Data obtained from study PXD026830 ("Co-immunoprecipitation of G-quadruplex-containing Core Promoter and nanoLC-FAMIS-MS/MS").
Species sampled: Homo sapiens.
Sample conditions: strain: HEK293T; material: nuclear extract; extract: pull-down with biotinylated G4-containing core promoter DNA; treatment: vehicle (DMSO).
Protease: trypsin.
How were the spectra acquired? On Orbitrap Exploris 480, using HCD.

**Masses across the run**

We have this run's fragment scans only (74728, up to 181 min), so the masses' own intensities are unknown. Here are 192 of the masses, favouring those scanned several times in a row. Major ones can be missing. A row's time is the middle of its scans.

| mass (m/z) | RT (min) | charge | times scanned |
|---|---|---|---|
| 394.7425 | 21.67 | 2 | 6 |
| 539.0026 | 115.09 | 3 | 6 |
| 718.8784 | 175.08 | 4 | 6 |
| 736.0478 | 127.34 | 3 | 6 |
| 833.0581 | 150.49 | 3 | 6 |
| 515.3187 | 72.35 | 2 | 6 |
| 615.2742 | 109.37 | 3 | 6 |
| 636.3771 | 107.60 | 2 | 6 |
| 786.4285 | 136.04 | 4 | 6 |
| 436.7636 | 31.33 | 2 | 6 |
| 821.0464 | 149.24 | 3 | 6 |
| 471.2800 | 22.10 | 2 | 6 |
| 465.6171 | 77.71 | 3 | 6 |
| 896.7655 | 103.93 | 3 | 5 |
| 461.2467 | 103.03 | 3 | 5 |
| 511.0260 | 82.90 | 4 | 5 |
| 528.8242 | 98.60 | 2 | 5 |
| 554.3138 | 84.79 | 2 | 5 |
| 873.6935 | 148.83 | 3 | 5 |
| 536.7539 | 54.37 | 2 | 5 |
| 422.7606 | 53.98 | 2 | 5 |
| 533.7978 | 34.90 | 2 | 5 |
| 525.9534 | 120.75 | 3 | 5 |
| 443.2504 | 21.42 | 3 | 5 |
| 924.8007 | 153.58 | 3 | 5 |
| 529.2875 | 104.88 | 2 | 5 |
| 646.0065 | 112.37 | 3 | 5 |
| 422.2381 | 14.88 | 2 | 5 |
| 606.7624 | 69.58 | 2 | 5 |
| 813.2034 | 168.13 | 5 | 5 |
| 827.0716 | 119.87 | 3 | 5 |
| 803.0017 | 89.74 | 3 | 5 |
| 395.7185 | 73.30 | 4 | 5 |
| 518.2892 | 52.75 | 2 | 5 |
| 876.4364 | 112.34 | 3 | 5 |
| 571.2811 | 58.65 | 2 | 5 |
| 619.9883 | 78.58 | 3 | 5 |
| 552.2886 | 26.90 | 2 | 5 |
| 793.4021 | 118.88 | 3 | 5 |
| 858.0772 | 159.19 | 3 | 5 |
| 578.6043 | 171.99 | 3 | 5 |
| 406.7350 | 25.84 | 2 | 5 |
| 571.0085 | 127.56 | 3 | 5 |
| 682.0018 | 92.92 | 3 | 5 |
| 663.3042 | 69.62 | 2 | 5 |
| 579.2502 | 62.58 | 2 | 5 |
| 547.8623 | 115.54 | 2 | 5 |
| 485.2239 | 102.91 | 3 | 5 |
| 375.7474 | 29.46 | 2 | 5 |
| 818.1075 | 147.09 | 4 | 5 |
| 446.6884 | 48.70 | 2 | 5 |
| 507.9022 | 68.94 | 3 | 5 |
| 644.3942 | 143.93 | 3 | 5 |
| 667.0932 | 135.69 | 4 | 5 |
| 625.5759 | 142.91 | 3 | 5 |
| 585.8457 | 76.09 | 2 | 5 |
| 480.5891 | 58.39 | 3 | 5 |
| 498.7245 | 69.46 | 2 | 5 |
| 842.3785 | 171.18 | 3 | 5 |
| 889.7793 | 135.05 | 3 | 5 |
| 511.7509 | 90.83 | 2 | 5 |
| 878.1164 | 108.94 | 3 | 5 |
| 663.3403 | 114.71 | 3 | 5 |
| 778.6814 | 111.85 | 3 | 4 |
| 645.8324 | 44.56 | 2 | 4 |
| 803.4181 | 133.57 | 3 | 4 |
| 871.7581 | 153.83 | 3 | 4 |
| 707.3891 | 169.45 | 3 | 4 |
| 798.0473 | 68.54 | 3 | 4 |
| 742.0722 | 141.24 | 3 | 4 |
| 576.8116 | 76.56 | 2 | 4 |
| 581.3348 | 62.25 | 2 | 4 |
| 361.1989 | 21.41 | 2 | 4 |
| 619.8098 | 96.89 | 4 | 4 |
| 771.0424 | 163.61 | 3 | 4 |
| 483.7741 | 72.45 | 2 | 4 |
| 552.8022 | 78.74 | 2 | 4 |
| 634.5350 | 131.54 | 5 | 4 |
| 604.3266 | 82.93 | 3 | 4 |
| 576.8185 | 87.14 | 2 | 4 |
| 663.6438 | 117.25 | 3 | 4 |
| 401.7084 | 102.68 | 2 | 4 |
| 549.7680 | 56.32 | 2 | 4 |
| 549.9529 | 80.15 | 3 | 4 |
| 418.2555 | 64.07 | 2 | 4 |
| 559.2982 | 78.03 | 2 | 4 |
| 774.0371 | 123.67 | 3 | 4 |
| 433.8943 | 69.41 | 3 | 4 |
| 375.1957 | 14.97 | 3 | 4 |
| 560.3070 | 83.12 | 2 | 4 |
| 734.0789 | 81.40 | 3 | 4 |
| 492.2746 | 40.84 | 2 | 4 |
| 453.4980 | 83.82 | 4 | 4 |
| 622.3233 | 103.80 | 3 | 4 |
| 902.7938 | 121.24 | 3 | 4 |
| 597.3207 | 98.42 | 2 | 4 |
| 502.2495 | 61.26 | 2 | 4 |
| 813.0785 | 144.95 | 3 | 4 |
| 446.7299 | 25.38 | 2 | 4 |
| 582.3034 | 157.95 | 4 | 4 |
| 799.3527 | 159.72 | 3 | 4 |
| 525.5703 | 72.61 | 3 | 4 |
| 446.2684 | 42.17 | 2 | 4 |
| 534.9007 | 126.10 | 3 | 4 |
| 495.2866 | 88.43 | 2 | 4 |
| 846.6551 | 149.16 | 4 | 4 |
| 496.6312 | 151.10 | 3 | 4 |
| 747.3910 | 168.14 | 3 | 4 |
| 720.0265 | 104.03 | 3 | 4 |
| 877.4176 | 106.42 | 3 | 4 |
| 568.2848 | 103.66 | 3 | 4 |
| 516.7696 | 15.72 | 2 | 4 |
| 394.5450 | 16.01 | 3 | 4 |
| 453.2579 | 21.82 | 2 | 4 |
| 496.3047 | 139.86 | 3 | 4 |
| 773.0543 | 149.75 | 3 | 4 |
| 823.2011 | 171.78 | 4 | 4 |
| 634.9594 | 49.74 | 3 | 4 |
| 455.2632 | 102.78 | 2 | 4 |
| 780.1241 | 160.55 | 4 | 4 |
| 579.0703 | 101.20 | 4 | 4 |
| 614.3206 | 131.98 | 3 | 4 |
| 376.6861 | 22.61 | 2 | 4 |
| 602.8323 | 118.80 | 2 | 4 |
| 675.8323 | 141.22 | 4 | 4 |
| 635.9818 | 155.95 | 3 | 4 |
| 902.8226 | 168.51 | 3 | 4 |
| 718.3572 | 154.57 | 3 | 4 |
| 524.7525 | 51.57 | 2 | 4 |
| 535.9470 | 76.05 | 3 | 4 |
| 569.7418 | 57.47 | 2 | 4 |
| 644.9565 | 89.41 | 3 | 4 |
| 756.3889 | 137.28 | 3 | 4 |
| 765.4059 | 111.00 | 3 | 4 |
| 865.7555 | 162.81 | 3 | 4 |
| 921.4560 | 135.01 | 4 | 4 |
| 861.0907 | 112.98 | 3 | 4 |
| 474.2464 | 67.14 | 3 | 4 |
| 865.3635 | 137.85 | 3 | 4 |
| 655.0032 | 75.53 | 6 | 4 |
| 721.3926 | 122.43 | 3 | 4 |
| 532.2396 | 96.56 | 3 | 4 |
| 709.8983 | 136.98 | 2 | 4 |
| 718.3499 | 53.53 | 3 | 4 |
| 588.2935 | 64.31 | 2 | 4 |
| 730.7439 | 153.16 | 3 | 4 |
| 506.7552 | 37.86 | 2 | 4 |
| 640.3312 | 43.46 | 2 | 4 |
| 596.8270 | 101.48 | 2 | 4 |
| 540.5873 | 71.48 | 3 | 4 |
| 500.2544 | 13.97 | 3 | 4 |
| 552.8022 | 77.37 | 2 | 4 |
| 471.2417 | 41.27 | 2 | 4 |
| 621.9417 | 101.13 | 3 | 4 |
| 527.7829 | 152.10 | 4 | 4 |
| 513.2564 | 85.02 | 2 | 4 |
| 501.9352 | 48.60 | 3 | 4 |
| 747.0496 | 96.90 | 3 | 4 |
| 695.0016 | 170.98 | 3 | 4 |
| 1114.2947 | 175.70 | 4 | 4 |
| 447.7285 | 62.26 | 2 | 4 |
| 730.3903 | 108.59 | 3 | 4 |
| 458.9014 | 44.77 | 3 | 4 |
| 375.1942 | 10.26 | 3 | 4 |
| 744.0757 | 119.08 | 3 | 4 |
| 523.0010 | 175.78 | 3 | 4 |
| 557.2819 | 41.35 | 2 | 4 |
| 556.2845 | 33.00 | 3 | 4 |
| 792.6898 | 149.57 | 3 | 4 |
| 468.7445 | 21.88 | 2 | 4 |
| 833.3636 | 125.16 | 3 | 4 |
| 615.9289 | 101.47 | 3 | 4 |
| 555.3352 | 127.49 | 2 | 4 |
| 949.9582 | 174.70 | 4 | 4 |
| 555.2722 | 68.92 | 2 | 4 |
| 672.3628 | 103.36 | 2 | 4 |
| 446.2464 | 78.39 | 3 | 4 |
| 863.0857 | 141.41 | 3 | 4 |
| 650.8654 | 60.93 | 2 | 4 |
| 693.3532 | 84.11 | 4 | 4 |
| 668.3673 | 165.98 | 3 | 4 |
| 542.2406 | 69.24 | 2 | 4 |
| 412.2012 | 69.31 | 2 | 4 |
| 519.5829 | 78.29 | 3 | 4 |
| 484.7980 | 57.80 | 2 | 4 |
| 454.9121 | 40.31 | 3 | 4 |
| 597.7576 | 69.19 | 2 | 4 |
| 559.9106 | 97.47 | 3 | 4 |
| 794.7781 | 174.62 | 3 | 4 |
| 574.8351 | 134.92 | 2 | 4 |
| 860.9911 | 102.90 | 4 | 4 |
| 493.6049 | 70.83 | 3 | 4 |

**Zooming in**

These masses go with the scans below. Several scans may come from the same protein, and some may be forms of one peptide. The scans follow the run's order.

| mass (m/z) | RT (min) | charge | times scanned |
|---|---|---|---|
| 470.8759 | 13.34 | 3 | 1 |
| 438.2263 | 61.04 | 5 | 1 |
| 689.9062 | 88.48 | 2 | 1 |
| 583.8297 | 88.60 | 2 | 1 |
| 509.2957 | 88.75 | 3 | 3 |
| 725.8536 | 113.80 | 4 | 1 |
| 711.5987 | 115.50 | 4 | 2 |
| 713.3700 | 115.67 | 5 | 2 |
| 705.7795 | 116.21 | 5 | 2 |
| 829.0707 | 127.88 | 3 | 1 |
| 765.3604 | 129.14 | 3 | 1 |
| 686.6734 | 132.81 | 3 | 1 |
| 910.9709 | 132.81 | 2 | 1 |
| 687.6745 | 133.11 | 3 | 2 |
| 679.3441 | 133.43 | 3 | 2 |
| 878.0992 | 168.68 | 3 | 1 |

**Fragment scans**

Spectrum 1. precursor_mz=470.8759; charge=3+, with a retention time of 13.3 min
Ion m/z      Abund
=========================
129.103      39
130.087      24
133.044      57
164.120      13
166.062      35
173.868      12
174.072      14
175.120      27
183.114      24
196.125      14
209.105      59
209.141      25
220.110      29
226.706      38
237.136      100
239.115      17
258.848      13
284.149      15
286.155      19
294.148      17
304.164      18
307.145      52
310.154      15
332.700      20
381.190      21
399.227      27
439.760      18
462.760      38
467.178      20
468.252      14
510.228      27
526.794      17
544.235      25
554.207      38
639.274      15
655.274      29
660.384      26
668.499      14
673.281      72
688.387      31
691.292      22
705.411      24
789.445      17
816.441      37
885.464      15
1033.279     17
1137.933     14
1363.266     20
Candidate: no reliable match

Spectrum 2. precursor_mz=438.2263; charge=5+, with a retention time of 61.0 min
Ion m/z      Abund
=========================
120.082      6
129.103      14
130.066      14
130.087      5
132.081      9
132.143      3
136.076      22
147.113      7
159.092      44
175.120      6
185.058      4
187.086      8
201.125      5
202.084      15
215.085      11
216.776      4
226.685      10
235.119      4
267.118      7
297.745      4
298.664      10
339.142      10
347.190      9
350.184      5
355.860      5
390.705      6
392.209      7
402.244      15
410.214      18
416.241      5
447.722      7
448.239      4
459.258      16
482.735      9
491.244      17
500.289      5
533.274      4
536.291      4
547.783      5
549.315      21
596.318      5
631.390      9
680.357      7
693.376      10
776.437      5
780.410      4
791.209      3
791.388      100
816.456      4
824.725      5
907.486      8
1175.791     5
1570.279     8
Candidate: KKQDLYMWLSNSPHGPSAK
Confidence in the match: almost certain, 99%
Labelled peaks: 129.103 b2++; 130.087 y1-NH3; 136.076 imm. Y; 147.113 y1; 159.092 imm. W; 201.125 y2-NH3; 298.664 y6++; 347.190 y7++; 390.705 y8++; 402.244 y4; 447.722 y9++; 459.258 y5; 482.735 y10-NH3++; 491.244 y10++; 500.289 b4; 547.783 y11++; 596.318 y6; 693.376 y7; 776.437 b6; 780.410 y8; 907.486 b7

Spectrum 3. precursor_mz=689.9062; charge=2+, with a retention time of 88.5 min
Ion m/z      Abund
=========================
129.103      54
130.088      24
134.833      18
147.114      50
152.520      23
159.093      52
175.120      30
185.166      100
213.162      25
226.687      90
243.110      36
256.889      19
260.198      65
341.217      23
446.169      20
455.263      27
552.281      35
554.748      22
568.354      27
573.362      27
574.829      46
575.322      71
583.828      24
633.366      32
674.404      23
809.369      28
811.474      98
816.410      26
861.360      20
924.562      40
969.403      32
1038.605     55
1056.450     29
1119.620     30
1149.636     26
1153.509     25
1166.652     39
Candidate: LVQNIHTLAELK
Confidence in the match: almost certain, 99%
Labelled peaks: 129.103 y1-H2O; 130.088 y1-NH3; 147.114 y1; 185.166 a2; 213.162 b2; 243.110 QN internal; 260.198 y2; 341.217 b3; 455.263 b4; 568.354 b5; 573.362 y5; 574.829 y10-H2O++; 575.322 y10-NH3++; 583.828 y10++; 633.366 y11++; 674.404 y6; 811.474 y7; 924.562 y8; 1038.605 y9; 1119.620 b10; 1149.636 y10-NH3; 1166.652 y10

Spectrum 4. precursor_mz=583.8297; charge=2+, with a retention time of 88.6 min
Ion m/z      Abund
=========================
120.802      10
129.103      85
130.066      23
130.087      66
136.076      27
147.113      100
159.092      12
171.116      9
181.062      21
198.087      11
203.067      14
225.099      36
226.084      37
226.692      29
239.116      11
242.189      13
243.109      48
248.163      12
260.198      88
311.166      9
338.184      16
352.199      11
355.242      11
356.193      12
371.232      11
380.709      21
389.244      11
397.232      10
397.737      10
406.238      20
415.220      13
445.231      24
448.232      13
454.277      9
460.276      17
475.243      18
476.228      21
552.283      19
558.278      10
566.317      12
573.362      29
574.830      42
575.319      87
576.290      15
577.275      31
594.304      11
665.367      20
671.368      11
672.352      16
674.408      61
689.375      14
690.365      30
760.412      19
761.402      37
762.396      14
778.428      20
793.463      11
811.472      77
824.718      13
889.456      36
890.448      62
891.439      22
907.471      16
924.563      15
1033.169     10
Compared with scan 3, the neutral mass is about 212.15 Da lighter. The peaks in common include that scan's y1, y2, y5, y6, y7 and y8. Shifted by that mass: scan 3's b4 to 243.109 (b2 here), b5 to 356.193 (b3 here), b10 to 907.471 (b8 here).
Candidate: QNIHTLAELK
Confidence in the match: almost certain, 99%
Labelled peaks: 129.103 y1-H2O; 130.087 y1-NH3; 147.113 y1; 225.099 b2-H2O; 226.084 b2-NH3; 239.116 HT internal; 242.189 y2-H2O; 243.109 b2; 260.198 y2; 338.184 b3-H2O; 352.199 IHT internal; 356.193 b3; 371.232 y3-H2O; 380.709 b7-H2O++; 389.244 y3; 397.232 y7-H2O++; 406.238 y7++; 415.220 TLAE internal; 445.231 b8-H2O++; 460.276 y4; 475.243 b4-H2O; 476.228 b4-NH3; 573.362 y5; 574.830 precursor-H2O++; 575.319 precursor-NH3++; 576.290 b5-H2O; 577.275 b5-NH3; 594.304 b5; 674.408 y6; 689.375 b6-H2O; 690.365 b6-NH3; 760.412 b7-H2O; 761.402 b7-NH3; 778.428 b7; 793.463 y7-H2O; 811.472 y7; 889.456 b8-H2O; 890.448 b8-NH3; 907.471 b8; 924.563 y8

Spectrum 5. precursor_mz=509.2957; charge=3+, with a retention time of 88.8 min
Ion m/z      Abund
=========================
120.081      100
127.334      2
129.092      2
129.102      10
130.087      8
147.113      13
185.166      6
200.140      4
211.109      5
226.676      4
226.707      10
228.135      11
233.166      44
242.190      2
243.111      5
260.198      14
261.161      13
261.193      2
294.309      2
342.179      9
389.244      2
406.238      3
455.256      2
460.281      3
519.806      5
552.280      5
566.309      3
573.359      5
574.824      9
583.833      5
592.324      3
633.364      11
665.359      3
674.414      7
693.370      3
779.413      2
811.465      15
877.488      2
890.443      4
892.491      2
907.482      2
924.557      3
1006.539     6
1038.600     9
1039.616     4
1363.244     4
Compared with scan 3, the neutral mass is about 147.07 Da heavier. Recurring here: scan 3's y2, y5, y6, y7, y8, y9, y10++ and y11++.
Candidate: FLVQNIHTLAELK
Confidence in the match: almost certain, 99%
Labelled peaks: 120.081 imm. F; 129.102 y1-H2O; 130.087 y1-NH3; 147.113 y1; 200.140 VQ-CO internal; 228.135 VQ internal; 233.166 a2; 242.190 y2-H2O; 243.111 QN internal; 260.198 y2; 261.161 b2; 342.179 VQN internal; 389.244 y3; 406.238 y7++; 460.281 y4; 519.806 y9++; 573.359 y5; 574.824 y10-H2O++; 583.833 y10++; 633.364 y11++; 674.414 y6; 811.465 y7; 924.557 y8; 1038.600 y9

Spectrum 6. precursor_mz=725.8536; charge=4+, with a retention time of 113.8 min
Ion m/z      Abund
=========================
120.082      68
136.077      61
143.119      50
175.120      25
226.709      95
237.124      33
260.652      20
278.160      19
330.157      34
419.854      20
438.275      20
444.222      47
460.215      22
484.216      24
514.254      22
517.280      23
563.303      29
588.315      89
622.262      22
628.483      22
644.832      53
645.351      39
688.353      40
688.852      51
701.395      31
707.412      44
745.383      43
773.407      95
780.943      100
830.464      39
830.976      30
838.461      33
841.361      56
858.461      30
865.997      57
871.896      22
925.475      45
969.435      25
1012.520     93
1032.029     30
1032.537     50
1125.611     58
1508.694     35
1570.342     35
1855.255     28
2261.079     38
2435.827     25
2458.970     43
Candidate: [+57.0215]-NWRDPDQTDGLGLSYLSSHIANVER
Confidence in the match: more likely than not, 65%
Labelled peaks: 136.077 imm. Y; 175.120 y1; 330.157 a2; 484.216 RDPD internal; 514.254 b3; 517.280 y4; 563.303 y10++; 588.315 y5; 644.832 y11++; 688.353 y12++; 688.852 y12++ 13C; 701.395 y6; 773.407 y14++; 838.461 y7; 841.361 b6; 858.461 y16++; 925.475 y8; 969.435 b7; 1012.520 y9; 1125.611 y10; 1508.694 b13-NH3

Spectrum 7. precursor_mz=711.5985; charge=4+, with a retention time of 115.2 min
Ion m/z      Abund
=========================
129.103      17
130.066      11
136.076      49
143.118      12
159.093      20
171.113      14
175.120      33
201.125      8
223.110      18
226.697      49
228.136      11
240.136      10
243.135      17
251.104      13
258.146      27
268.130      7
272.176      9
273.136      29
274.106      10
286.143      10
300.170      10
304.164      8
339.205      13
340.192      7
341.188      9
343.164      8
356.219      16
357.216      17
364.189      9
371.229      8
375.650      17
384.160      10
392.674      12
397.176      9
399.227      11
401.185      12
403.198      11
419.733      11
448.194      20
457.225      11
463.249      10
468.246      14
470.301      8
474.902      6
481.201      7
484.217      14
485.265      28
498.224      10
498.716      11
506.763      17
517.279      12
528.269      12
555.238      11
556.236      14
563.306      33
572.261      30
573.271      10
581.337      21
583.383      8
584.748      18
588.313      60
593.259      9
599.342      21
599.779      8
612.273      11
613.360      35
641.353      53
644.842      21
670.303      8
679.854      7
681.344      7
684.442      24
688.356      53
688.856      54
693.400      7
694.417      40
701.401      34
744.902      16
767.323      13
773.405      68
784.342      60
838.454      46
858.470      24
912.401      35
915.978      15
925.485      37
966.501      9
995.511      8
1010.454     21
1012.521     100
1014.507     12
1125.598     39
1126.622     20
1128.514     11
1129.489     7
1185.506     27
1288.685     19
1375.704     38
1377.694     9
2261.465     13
Candidate: NWRDPDQTDGLGLSYLSSHIANVER
Confidence in the match: almost certain, 99%
Labelled peaks: 136.076 imm. Y; 143.118 GL-CO internal; 159.093 imm. W; 171.113 GL internal; 175.120 y1; 201.125 LS internal; 223.110 SY-CO internal; 228.136 GLG internal; 240.136 GLS-H2O internal; 251.104 SY internal; 258.146 GLS internal; 273.136 a2; 274.106 TDG internal; 286.143 y5-NH3++; 304.164 y2; 343.164 NVE internal; 364.189 LSY internal; 371.229 LGLS internal; 384.160 b6-NH3++; 392.674 b6++; 419.733 y7++; 448.194 b7-NH3++; 463.249 y8++; 484.217 RDPD internal; 498.224 b8-H2O++; 498.716 b8-NH3++; 506.763 y9++; 517.279 y4; 555.238 b4-NH3; 556.236 b9-NH3++; 563.306 y10++; 572.261 b4; 584.748 b10-NH3++; 588.313 y5; 593.259 b10++; 644.842 y11++; 688.356 y12++; 688.856 y12++ 13C; 701.401 y6; 744.902 y13++; 767.323 b6-NH3; 773.405 y14++; 784.342 b6; 838.454 y7; 858.470 y16++; 912.401 b7; 915.978 y17++; 925.485 y8; 966.501 y18++; 995.511 y9-NH3; 1012.521 y9; 1125.598 y10; 1185.506 b10; 1288.685 y11; 1375.704 y12

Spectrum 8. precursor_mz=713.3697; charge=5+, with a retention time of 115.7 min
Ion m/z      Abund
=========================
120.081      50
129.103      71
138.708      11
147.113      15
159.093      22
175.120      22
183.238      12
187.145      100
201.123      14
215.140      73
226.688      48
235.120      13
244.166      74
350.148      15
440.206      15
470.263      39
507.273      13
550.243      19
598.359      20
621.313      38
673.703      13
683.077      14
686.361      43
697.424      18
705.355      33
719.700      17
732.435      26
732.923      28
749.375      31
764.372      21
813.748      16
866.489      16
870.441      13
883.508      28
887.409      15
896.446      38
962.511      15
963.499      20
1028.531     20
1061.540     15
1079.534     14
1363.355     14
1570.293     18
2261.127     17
Candidate: TLLPHDPTADVFVTPAEEKPIEIQWVKPEPK + a potassium ion in place of a proton (+37.956 Da) (site open)
Confidence in the match: about even, 40%
Labelled peaks: 120.081 imm. F; 129.103 y1-H2O; 147.113 y1; 159.093 imm. W; 187.145 a2; 201.123 VT internal; 215.140 b2; 235.120 PH internal; 244.166 y2; 350.148 PHD internal; 470.263 y4; 598.359 y5; 697.424 y6; 719.700 y18+++; 813.748 b22+++; 866.489 y7-NH3; 883.508 y7; 1028.531 y17++; 1061.540 b10

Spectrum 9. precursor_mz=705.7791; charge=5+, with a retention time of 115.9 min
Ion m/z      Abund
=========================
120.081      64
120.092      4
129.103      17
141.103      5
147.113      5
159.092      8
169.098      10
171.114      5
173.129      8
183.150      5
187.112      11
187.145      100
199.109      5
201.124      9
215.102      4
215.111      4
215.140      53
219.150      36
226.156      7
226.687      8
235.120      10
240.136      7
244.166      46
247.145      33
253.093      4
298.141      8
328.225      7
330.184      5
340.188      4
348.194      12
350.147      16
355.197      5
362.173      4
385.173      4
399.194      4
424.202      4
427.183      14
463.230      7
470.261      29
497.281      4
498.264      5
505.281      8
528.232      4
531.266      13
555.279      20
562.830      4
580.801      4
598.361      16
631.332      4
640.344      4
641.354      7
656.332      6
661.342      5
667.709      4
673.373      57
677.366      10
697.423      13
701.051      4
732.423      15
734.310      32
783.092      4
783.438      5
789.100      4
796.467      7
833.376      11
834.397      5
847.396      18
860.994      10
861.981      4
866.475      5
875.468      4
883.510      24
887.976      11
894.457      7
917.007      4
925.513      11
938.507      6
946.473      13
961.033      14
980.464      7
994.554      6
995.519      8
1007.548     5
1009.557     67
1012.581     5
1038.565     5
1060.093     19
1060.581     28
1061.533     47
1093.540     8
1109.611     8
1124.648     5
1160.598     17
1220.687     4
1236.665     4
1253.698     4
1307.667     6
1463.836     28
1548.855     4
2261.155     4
Candidate: TLLPHDPTADVFVTPAEEKPIEIQWVKPEPK
Confidence in the match: almost certain, 99%
Labelled peaks: 120.081 imm. F; 129.103 y1-H2O; 141.103 PA-CO internal; 147.113 y1; 159.092 imm. W; 169.098 PA internal; 171.114 PT-CO internal; 173.129 VT-CO internal; 187.145 a2; 199.109 PT internal; 201.124 VT internal; 215.102 DV internal; 215.140 b2; 219.150 VF-CO internal; 226.156 y2-H2O; 235.120 PH internal; 244.166 y2; 247.145 VF internal; 253.093 HD internal; 298.141 PAE internal; 328.225 b3; 330.184 b6-H2O++; 340.188 PIE internal; 348.194 FVT internal; 350.147 PHD internal; 355.197 y3-H2O; 362.173 DVF internal; 385.173 DPTA internal; 427.183 PAEE internal; 463.230 LPHD internal; 470.261 y4; 497.281 y8-H2O++; 531.266 b10++; 555.279 PAEEK internal; 562.830 y9++; 580.801 b11++; 598.361 y5; 673.373 y17+++; 677.366 b6; 697.423 y6; 732.423 y12++; 789.100 y20+++; 796.467 y13++; 860.994 y14++; 866.475 y7-NH3; 875.468 b8; 883.510 y7; 917.007 y15-NH3++; 925.513 y15++; 961.033 y16++; 994.554 y8-NH3; 1009.557 y17++; 1060.093 y18++; 1061.533 b10; 1109.611 y19++; 1124.648 y9; 1160.598 b11; 1236.665 y10-NH3; 1253.698 y10; 1307.667 b12; 1463.836 y12

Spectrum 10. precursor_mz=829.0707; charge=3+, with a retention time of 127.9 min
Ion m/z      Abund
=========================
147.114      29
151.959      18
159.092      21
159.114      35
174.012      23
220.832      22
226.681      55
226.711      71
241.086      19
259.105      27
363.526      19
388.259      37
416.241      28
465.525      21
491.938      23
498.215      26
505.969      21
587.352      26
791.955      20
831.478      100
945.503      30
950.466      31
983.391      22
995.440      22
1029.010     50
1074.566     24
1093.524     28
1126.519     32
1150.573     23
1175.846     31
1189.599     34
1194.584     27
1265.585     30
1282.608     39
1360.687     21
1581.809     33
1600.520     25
Candidate: VSNGAGTMSVSLVADENPFAQGALK plus a sodium ion in place of a proton (+21.982 Da), site not determined
Confidence in the match: about even, 40%
Labelled peaks: 147.114 y1; 159.114 a2; 259.105 SNG internal; 388.259 y4; 416.241 y8++; 587.352 y6; 831.478 y8; 1029.010 y20++; 1074.566 y10; 1265.585 y12-NH3; 1282.608 y12; 1581.809 y15

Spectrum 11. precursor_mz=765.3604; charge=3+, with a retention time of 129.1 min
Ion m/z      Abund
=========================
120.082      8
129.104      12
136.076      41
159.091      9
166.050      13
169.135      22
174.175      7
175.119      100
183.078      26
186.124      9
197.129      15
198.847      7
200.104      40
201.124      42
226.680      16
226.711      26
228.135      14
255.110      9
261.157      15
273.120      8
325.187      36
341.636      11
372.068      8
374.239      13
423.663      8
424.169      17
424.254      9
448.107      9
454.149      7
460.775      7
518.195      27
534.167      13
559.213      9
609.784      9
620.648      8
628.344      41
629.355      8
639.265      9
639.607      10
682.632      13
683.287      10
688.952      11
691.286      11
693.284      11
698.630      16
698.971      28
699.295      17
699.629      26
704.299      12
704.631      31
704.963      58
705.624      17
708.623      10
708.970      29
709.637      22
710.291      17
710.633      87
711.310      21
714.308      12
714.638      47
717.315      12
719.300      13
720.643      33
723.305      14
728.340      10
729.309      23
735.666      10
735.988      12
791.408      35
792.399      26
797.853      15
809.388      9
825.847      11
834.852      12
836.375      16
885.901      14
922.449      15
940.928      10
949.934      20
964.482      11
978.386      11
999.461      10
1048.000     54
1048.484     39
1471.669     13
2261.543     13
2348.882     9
Candidate: AQPVQVAEGSEPDGFWEALGGK with a sodium ion in place of a proton (+21.982 Da); the site is not settled
Confidence in the match: about even, 40%
Labelled peaks: 120.082 imm. F; 129.104 y1-H2O; 159.091 imm. W; 183.078 b2-NH3; 186.124 y2-H2O; 200.104 b2; 261.157 y3; 374.239 y4; 699.295 y13-NH3++; 836.375 y16++; 885.901 y17++; 940.928 y18-H2O++; 949.934 y18++; 964.482 y9; 999.461 y19++; 1048.000 y20++; 1471.669 y14

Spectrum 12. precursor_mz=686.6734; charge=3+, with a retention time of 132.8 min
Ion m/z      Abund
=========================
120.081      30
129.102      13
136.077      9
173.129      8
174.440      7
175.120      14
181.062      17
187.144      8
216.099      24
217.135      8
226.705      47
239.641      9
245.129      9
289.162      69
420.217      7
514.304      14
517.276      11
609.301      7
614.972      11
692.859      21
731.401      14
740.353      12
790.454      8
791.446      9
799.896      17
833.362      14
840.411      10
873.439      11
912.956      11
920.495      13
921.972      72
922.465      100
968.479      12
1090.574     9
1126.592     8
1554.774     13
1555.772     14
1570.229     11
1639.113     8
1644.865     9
Candidate: SQPFVDHVFTFTILDNR plus a sodium ion in place of a proton (+21.982 Da), site not determined
Confidence in the match: highly likely, 90%
Labelled peaks: 120.081 imm. F; 175.120 y1; 216.099 b2; 217.135 PF-CO internal; 245.129 PF internal; 289.162 y2; 517.276 y4; 731.401 y6; 799.896 y13++; 833.362 b7; 873.439 y14++; 912.956 y15-H2O++; 921.972 y15++; 1126.592 y9

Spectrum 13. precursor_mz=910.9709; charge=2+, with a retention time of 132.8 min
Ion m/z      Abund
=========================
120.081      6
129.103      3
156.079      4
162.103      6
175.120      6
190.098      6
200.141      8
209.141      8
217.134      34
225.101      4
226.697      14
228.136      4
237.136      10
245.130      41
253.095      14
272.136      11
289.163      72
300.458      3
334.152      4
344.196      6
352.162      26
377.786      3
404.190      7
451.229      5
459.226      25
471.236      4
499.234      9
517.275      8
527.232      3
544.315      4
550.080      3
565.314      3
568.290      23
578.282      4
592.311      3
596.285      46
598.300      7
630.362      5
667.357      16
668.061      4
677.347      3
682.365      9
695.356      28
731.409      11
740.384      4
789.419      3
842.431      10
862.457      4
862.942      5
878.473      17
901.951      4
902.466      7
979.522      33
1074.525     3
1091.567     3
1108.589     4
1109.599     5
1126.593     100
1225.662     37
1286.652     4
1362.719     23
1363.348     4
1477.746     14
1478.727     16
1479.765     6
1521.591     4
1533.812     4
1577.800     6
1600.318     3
Relative to scan 12, this peptide measures about 237.07 Da lighter. Shared peaks include that scan's y1, y2, y4, y6 and y9. Shifted by that mass: that scan's b7 to 596.285 (b5 here).
Candidate: PFVDHVFTFTILDNR
Confidence in the match: almost certain, 99%
Labelled peaks: 120.081 imm. F; 175.120 y1; 209.141 HV-CO internal; 217.134 a2; 225.101 DH-CO internal; 237.136 HV internal; 245.130 b2; 253.095 DH internal; 272.136 y2-NH3; 289.163 y2; 344.196 b3; 352.162 VDH internal; 404.190 y3; 451.229 VDHV internal; 459.226 b4; 499.234 FVDH internal; 517.275 y4; 568.290 a5; 596.285 b5; 630.362 y5; 667.357 a6; 677.347 b6-H2O; 695.356 b6; 731.409 y6; 878.473 y7; 902.466 precursor-NH3++; 979.522 y8; 1108.589 y9-H2O; 1109.599 y9-H2O 13C; 1126.593 y9; 1225.662 y10; 1286.652 b11-H2O; 1362.719 y11; 1477.746 y12

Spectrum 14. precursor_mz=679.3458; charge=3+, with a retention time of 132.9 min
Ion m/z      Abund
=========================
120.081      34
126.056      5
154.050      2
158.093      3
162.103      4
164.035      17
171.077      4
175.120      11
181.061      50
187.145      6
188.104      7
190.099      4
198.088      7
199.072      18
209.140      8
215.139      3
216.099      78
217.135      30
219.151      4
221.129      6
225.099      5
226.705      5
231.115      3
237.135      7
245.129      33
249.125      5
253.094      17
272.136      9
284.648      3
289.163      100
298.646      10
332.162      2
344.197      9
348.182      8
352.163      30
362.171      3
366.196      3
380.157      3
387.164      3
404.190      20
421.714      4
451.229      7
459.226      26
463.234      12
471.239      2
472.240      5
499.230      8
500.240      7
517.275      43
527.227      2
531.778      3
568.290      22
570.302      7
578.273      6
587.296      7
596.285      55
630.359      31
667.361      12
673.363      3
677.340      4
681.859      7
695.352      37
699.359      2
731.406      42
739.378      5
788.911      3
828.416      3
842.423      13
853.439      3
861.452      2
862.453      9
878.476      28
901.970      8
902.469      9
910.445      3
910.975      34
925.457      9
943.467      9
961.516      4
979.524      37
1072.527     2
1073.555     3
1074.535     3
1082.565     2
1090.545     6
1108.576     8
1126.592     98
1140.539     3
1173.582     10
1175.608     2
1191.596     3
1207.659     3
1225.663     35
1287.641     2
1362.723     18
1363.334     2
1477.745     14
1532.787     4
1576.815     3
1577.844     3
Compared with scan 12, the neutral mass is about 21.98 Da lighter. The peaks in common include that scan's b2, y1, y2, y4, y6 and y9. Moved by the same mass, divided by the ion's charge: that scan's y13++ to 788.911, y14++ to 862.453, y15++ to 910.975.
Candidate: SQPFVDHVFTFTILDNR
Confidence in the match: almost certain, 99%
Labelled peaks: 120.081 imm. F; 158.093 y1-NH3; 175.120 y1; 187.145 TI-CO internal; 188.104 a2; 198.088 b2-H2O; 199.072 b2-NH3; 209.140 HV-CO internal; 215.139 TI internal; 216.099 b2; 217.135 PF-CO internal; 221.129 FT-CO internal; 225.099 DH-CO internal; 231.115 FT-H2O internal; 237.135 HV internal; 245.129 PF internal; 249.125 FT internal; 253.094 DH internal; 272.136 y2-NH3; 289.163 y2; 344.197 PFV internal; 352.163 VDH internal; 362.171 FVD internal; 387.164 y3-NH3; 404.190 y3; 451.229 VDHV internal; 459.226 PFVD internal; 499.230 FVDH internal; 517.275 y4; 596.285 PFVDH internal; 630.359 y5; 681.859 y11++; 695.352 PFVDHV internal; 731.406 y6; 739.378 y12++; 788.911 y13++; 853.439 y14-H2O++; 861.452 y7-NH3; 862.453 y14++; 878.476 y7; 901.970 y15-H2O++; 902.469 y15-NH3++; 910.445 b8; 910.975 y15++; 961.516 y8-H2O; 979.524 y8; 1108.576 y9-H2O; 1126.592 y9; 1207.659 y10-H2O; 1225.663 y10; 1362.723 y11; 1477.745 y12; 1576.815 y13

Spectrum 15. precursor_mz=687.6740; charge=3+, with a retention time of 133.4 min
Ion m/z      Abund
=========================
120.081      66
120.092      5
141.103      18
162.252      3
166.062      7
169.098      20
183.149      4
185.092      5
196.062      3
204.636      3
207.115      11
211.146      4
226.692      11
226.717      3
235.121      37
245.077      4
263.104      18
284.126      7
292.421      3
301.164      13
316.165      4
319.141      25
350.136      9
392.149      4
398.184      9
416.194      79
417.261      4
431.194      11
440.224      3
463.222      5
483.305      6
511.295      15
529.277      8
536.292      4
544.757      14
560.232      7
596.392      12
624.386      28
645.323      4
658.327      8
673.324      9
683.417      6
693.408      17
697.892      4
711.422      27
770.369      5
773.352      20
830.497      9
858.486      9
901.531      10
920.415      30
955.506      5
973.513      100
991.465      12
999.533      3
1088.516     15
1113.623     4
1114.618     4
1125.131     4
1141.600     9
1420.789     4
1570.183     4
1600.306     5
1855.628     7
Candidate: GSRPLLSFDPAFDELPHY
Confidence in the match: almost certain, 99%
Labelled peaks: 120.081 imm. F; 141.103 PA-CO internal; 169.098 PA internal; 183.149 PL-CO internal; 211.146 PL internal; 235.121 PH internal; 245.077 DE internal; 263.104 FD internal; 284.126 DPA internal; 301.164 b3; 316.165 PAF internal; 319.141 y2; 350.136 SFD internal; 392.149 FDE internal; 398.184 y3-H2O; 416.194 y3; 431.194 FDPA internal; 463.222 LSFD internal; 483.305 a5; 511.295 b5; 529.277 y4; 544.757 y9++; 596.392 a6; 624.386 b6; 658.327 y5; 673.324 PAFDEL internal; 693.408 b7-H2O; 711.422 b7; 773.352 y6; 830.497 a8; 858.486 b8; 920.415 y7; 955.506 b9-H2O; 973.513 b9; 991.465 y8; 1088.516 y9; 1141.600 b11

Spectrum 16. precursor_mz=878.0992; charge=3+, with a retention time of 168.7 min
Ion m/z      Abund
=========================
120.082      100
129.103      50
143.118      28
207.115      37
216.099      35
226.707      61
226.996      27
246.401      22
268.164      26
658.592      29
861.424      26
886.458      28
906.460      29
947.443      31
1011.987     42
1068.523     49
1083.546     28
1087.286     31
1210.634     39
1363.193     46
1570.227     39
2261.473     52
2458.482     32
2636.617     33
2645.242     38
Candidate: unknown

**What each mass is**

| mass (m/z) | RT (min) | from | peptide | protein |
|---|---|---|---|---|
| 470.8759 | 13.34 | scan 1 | no label | - |
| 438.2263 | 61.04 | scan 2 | KKQDLYMWLSNSPHGPSAK | BRIX1 |
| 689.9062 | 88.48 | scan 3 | LVQNIHTLAELK | BRIX1 |
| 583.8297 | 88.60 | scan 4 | QNIHTLAELK | BRIX1 |
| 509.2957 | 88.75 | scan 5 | FLVQNIHTLAELK | BRIX1 |
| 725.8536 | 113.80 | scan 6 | [+57.0215]-NWRDPDQTDGLGLSYLSSHIANVER (uncertain) | GSN, if the peptide is right |
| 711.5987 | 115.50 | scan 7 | NWRDPDQTDGLGLSYLSSHIANVER | GSN |
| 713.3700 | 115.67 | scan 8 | TLLPHDPTADVFVTPAEEKPIEIQWVKPEPK, carrying a potassium ion in place of a proton (+37.956 Da) at an undetermined site (only a guess) | BRIX1, if the peptide is right |
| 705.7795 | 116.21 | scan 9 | TLLPHDPTADVFVTPAEEKPIEIQWVKPEPK | BRIX1 |
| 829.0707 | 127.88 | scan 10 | VSNGAGTMSVSLVADENPFAQGALK, carrying a sodium ion in place of a proton (+21.982 Da) at an undetermined site (only a guess) | GSN, if the peptide is right |
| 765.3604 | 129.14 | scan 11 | AQPVQVAEGSEPDGFWEALGGK with a sodium ion in place of a proton (+21.982 Da) (unlocalised) (only a guess) | GSN, if the peptide is right |
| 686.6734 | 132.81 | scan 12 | SQPFVDHVFTFTILDNR and a sodium ion in place of a proton (+21.982 Da), position not fixed by the fragments | BRIX1 |
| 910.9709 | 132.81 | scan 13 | PFVDHVFTFTILDNR | BRIX1 |
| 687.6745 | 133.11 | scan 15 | GSRPLLSFDPAFDELPHY | BRIX1 |
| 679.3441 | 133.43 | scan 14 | SQPFVDHVFTFTILDNR | BRIX1 |
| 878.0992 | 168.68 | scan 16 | no label | - |

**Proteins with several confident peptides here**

- Scans 2, 3, 4, 5, 9, 12, 13, 14 and 15: 8 peptides of Ribosome biogenesis protein BRX1 homolog (BRIX1, Q8TDN6). These scans cover residues 122-153, 161-178, 198-214 and 296-326 of its 353 residues. Scan 8 may belong here too.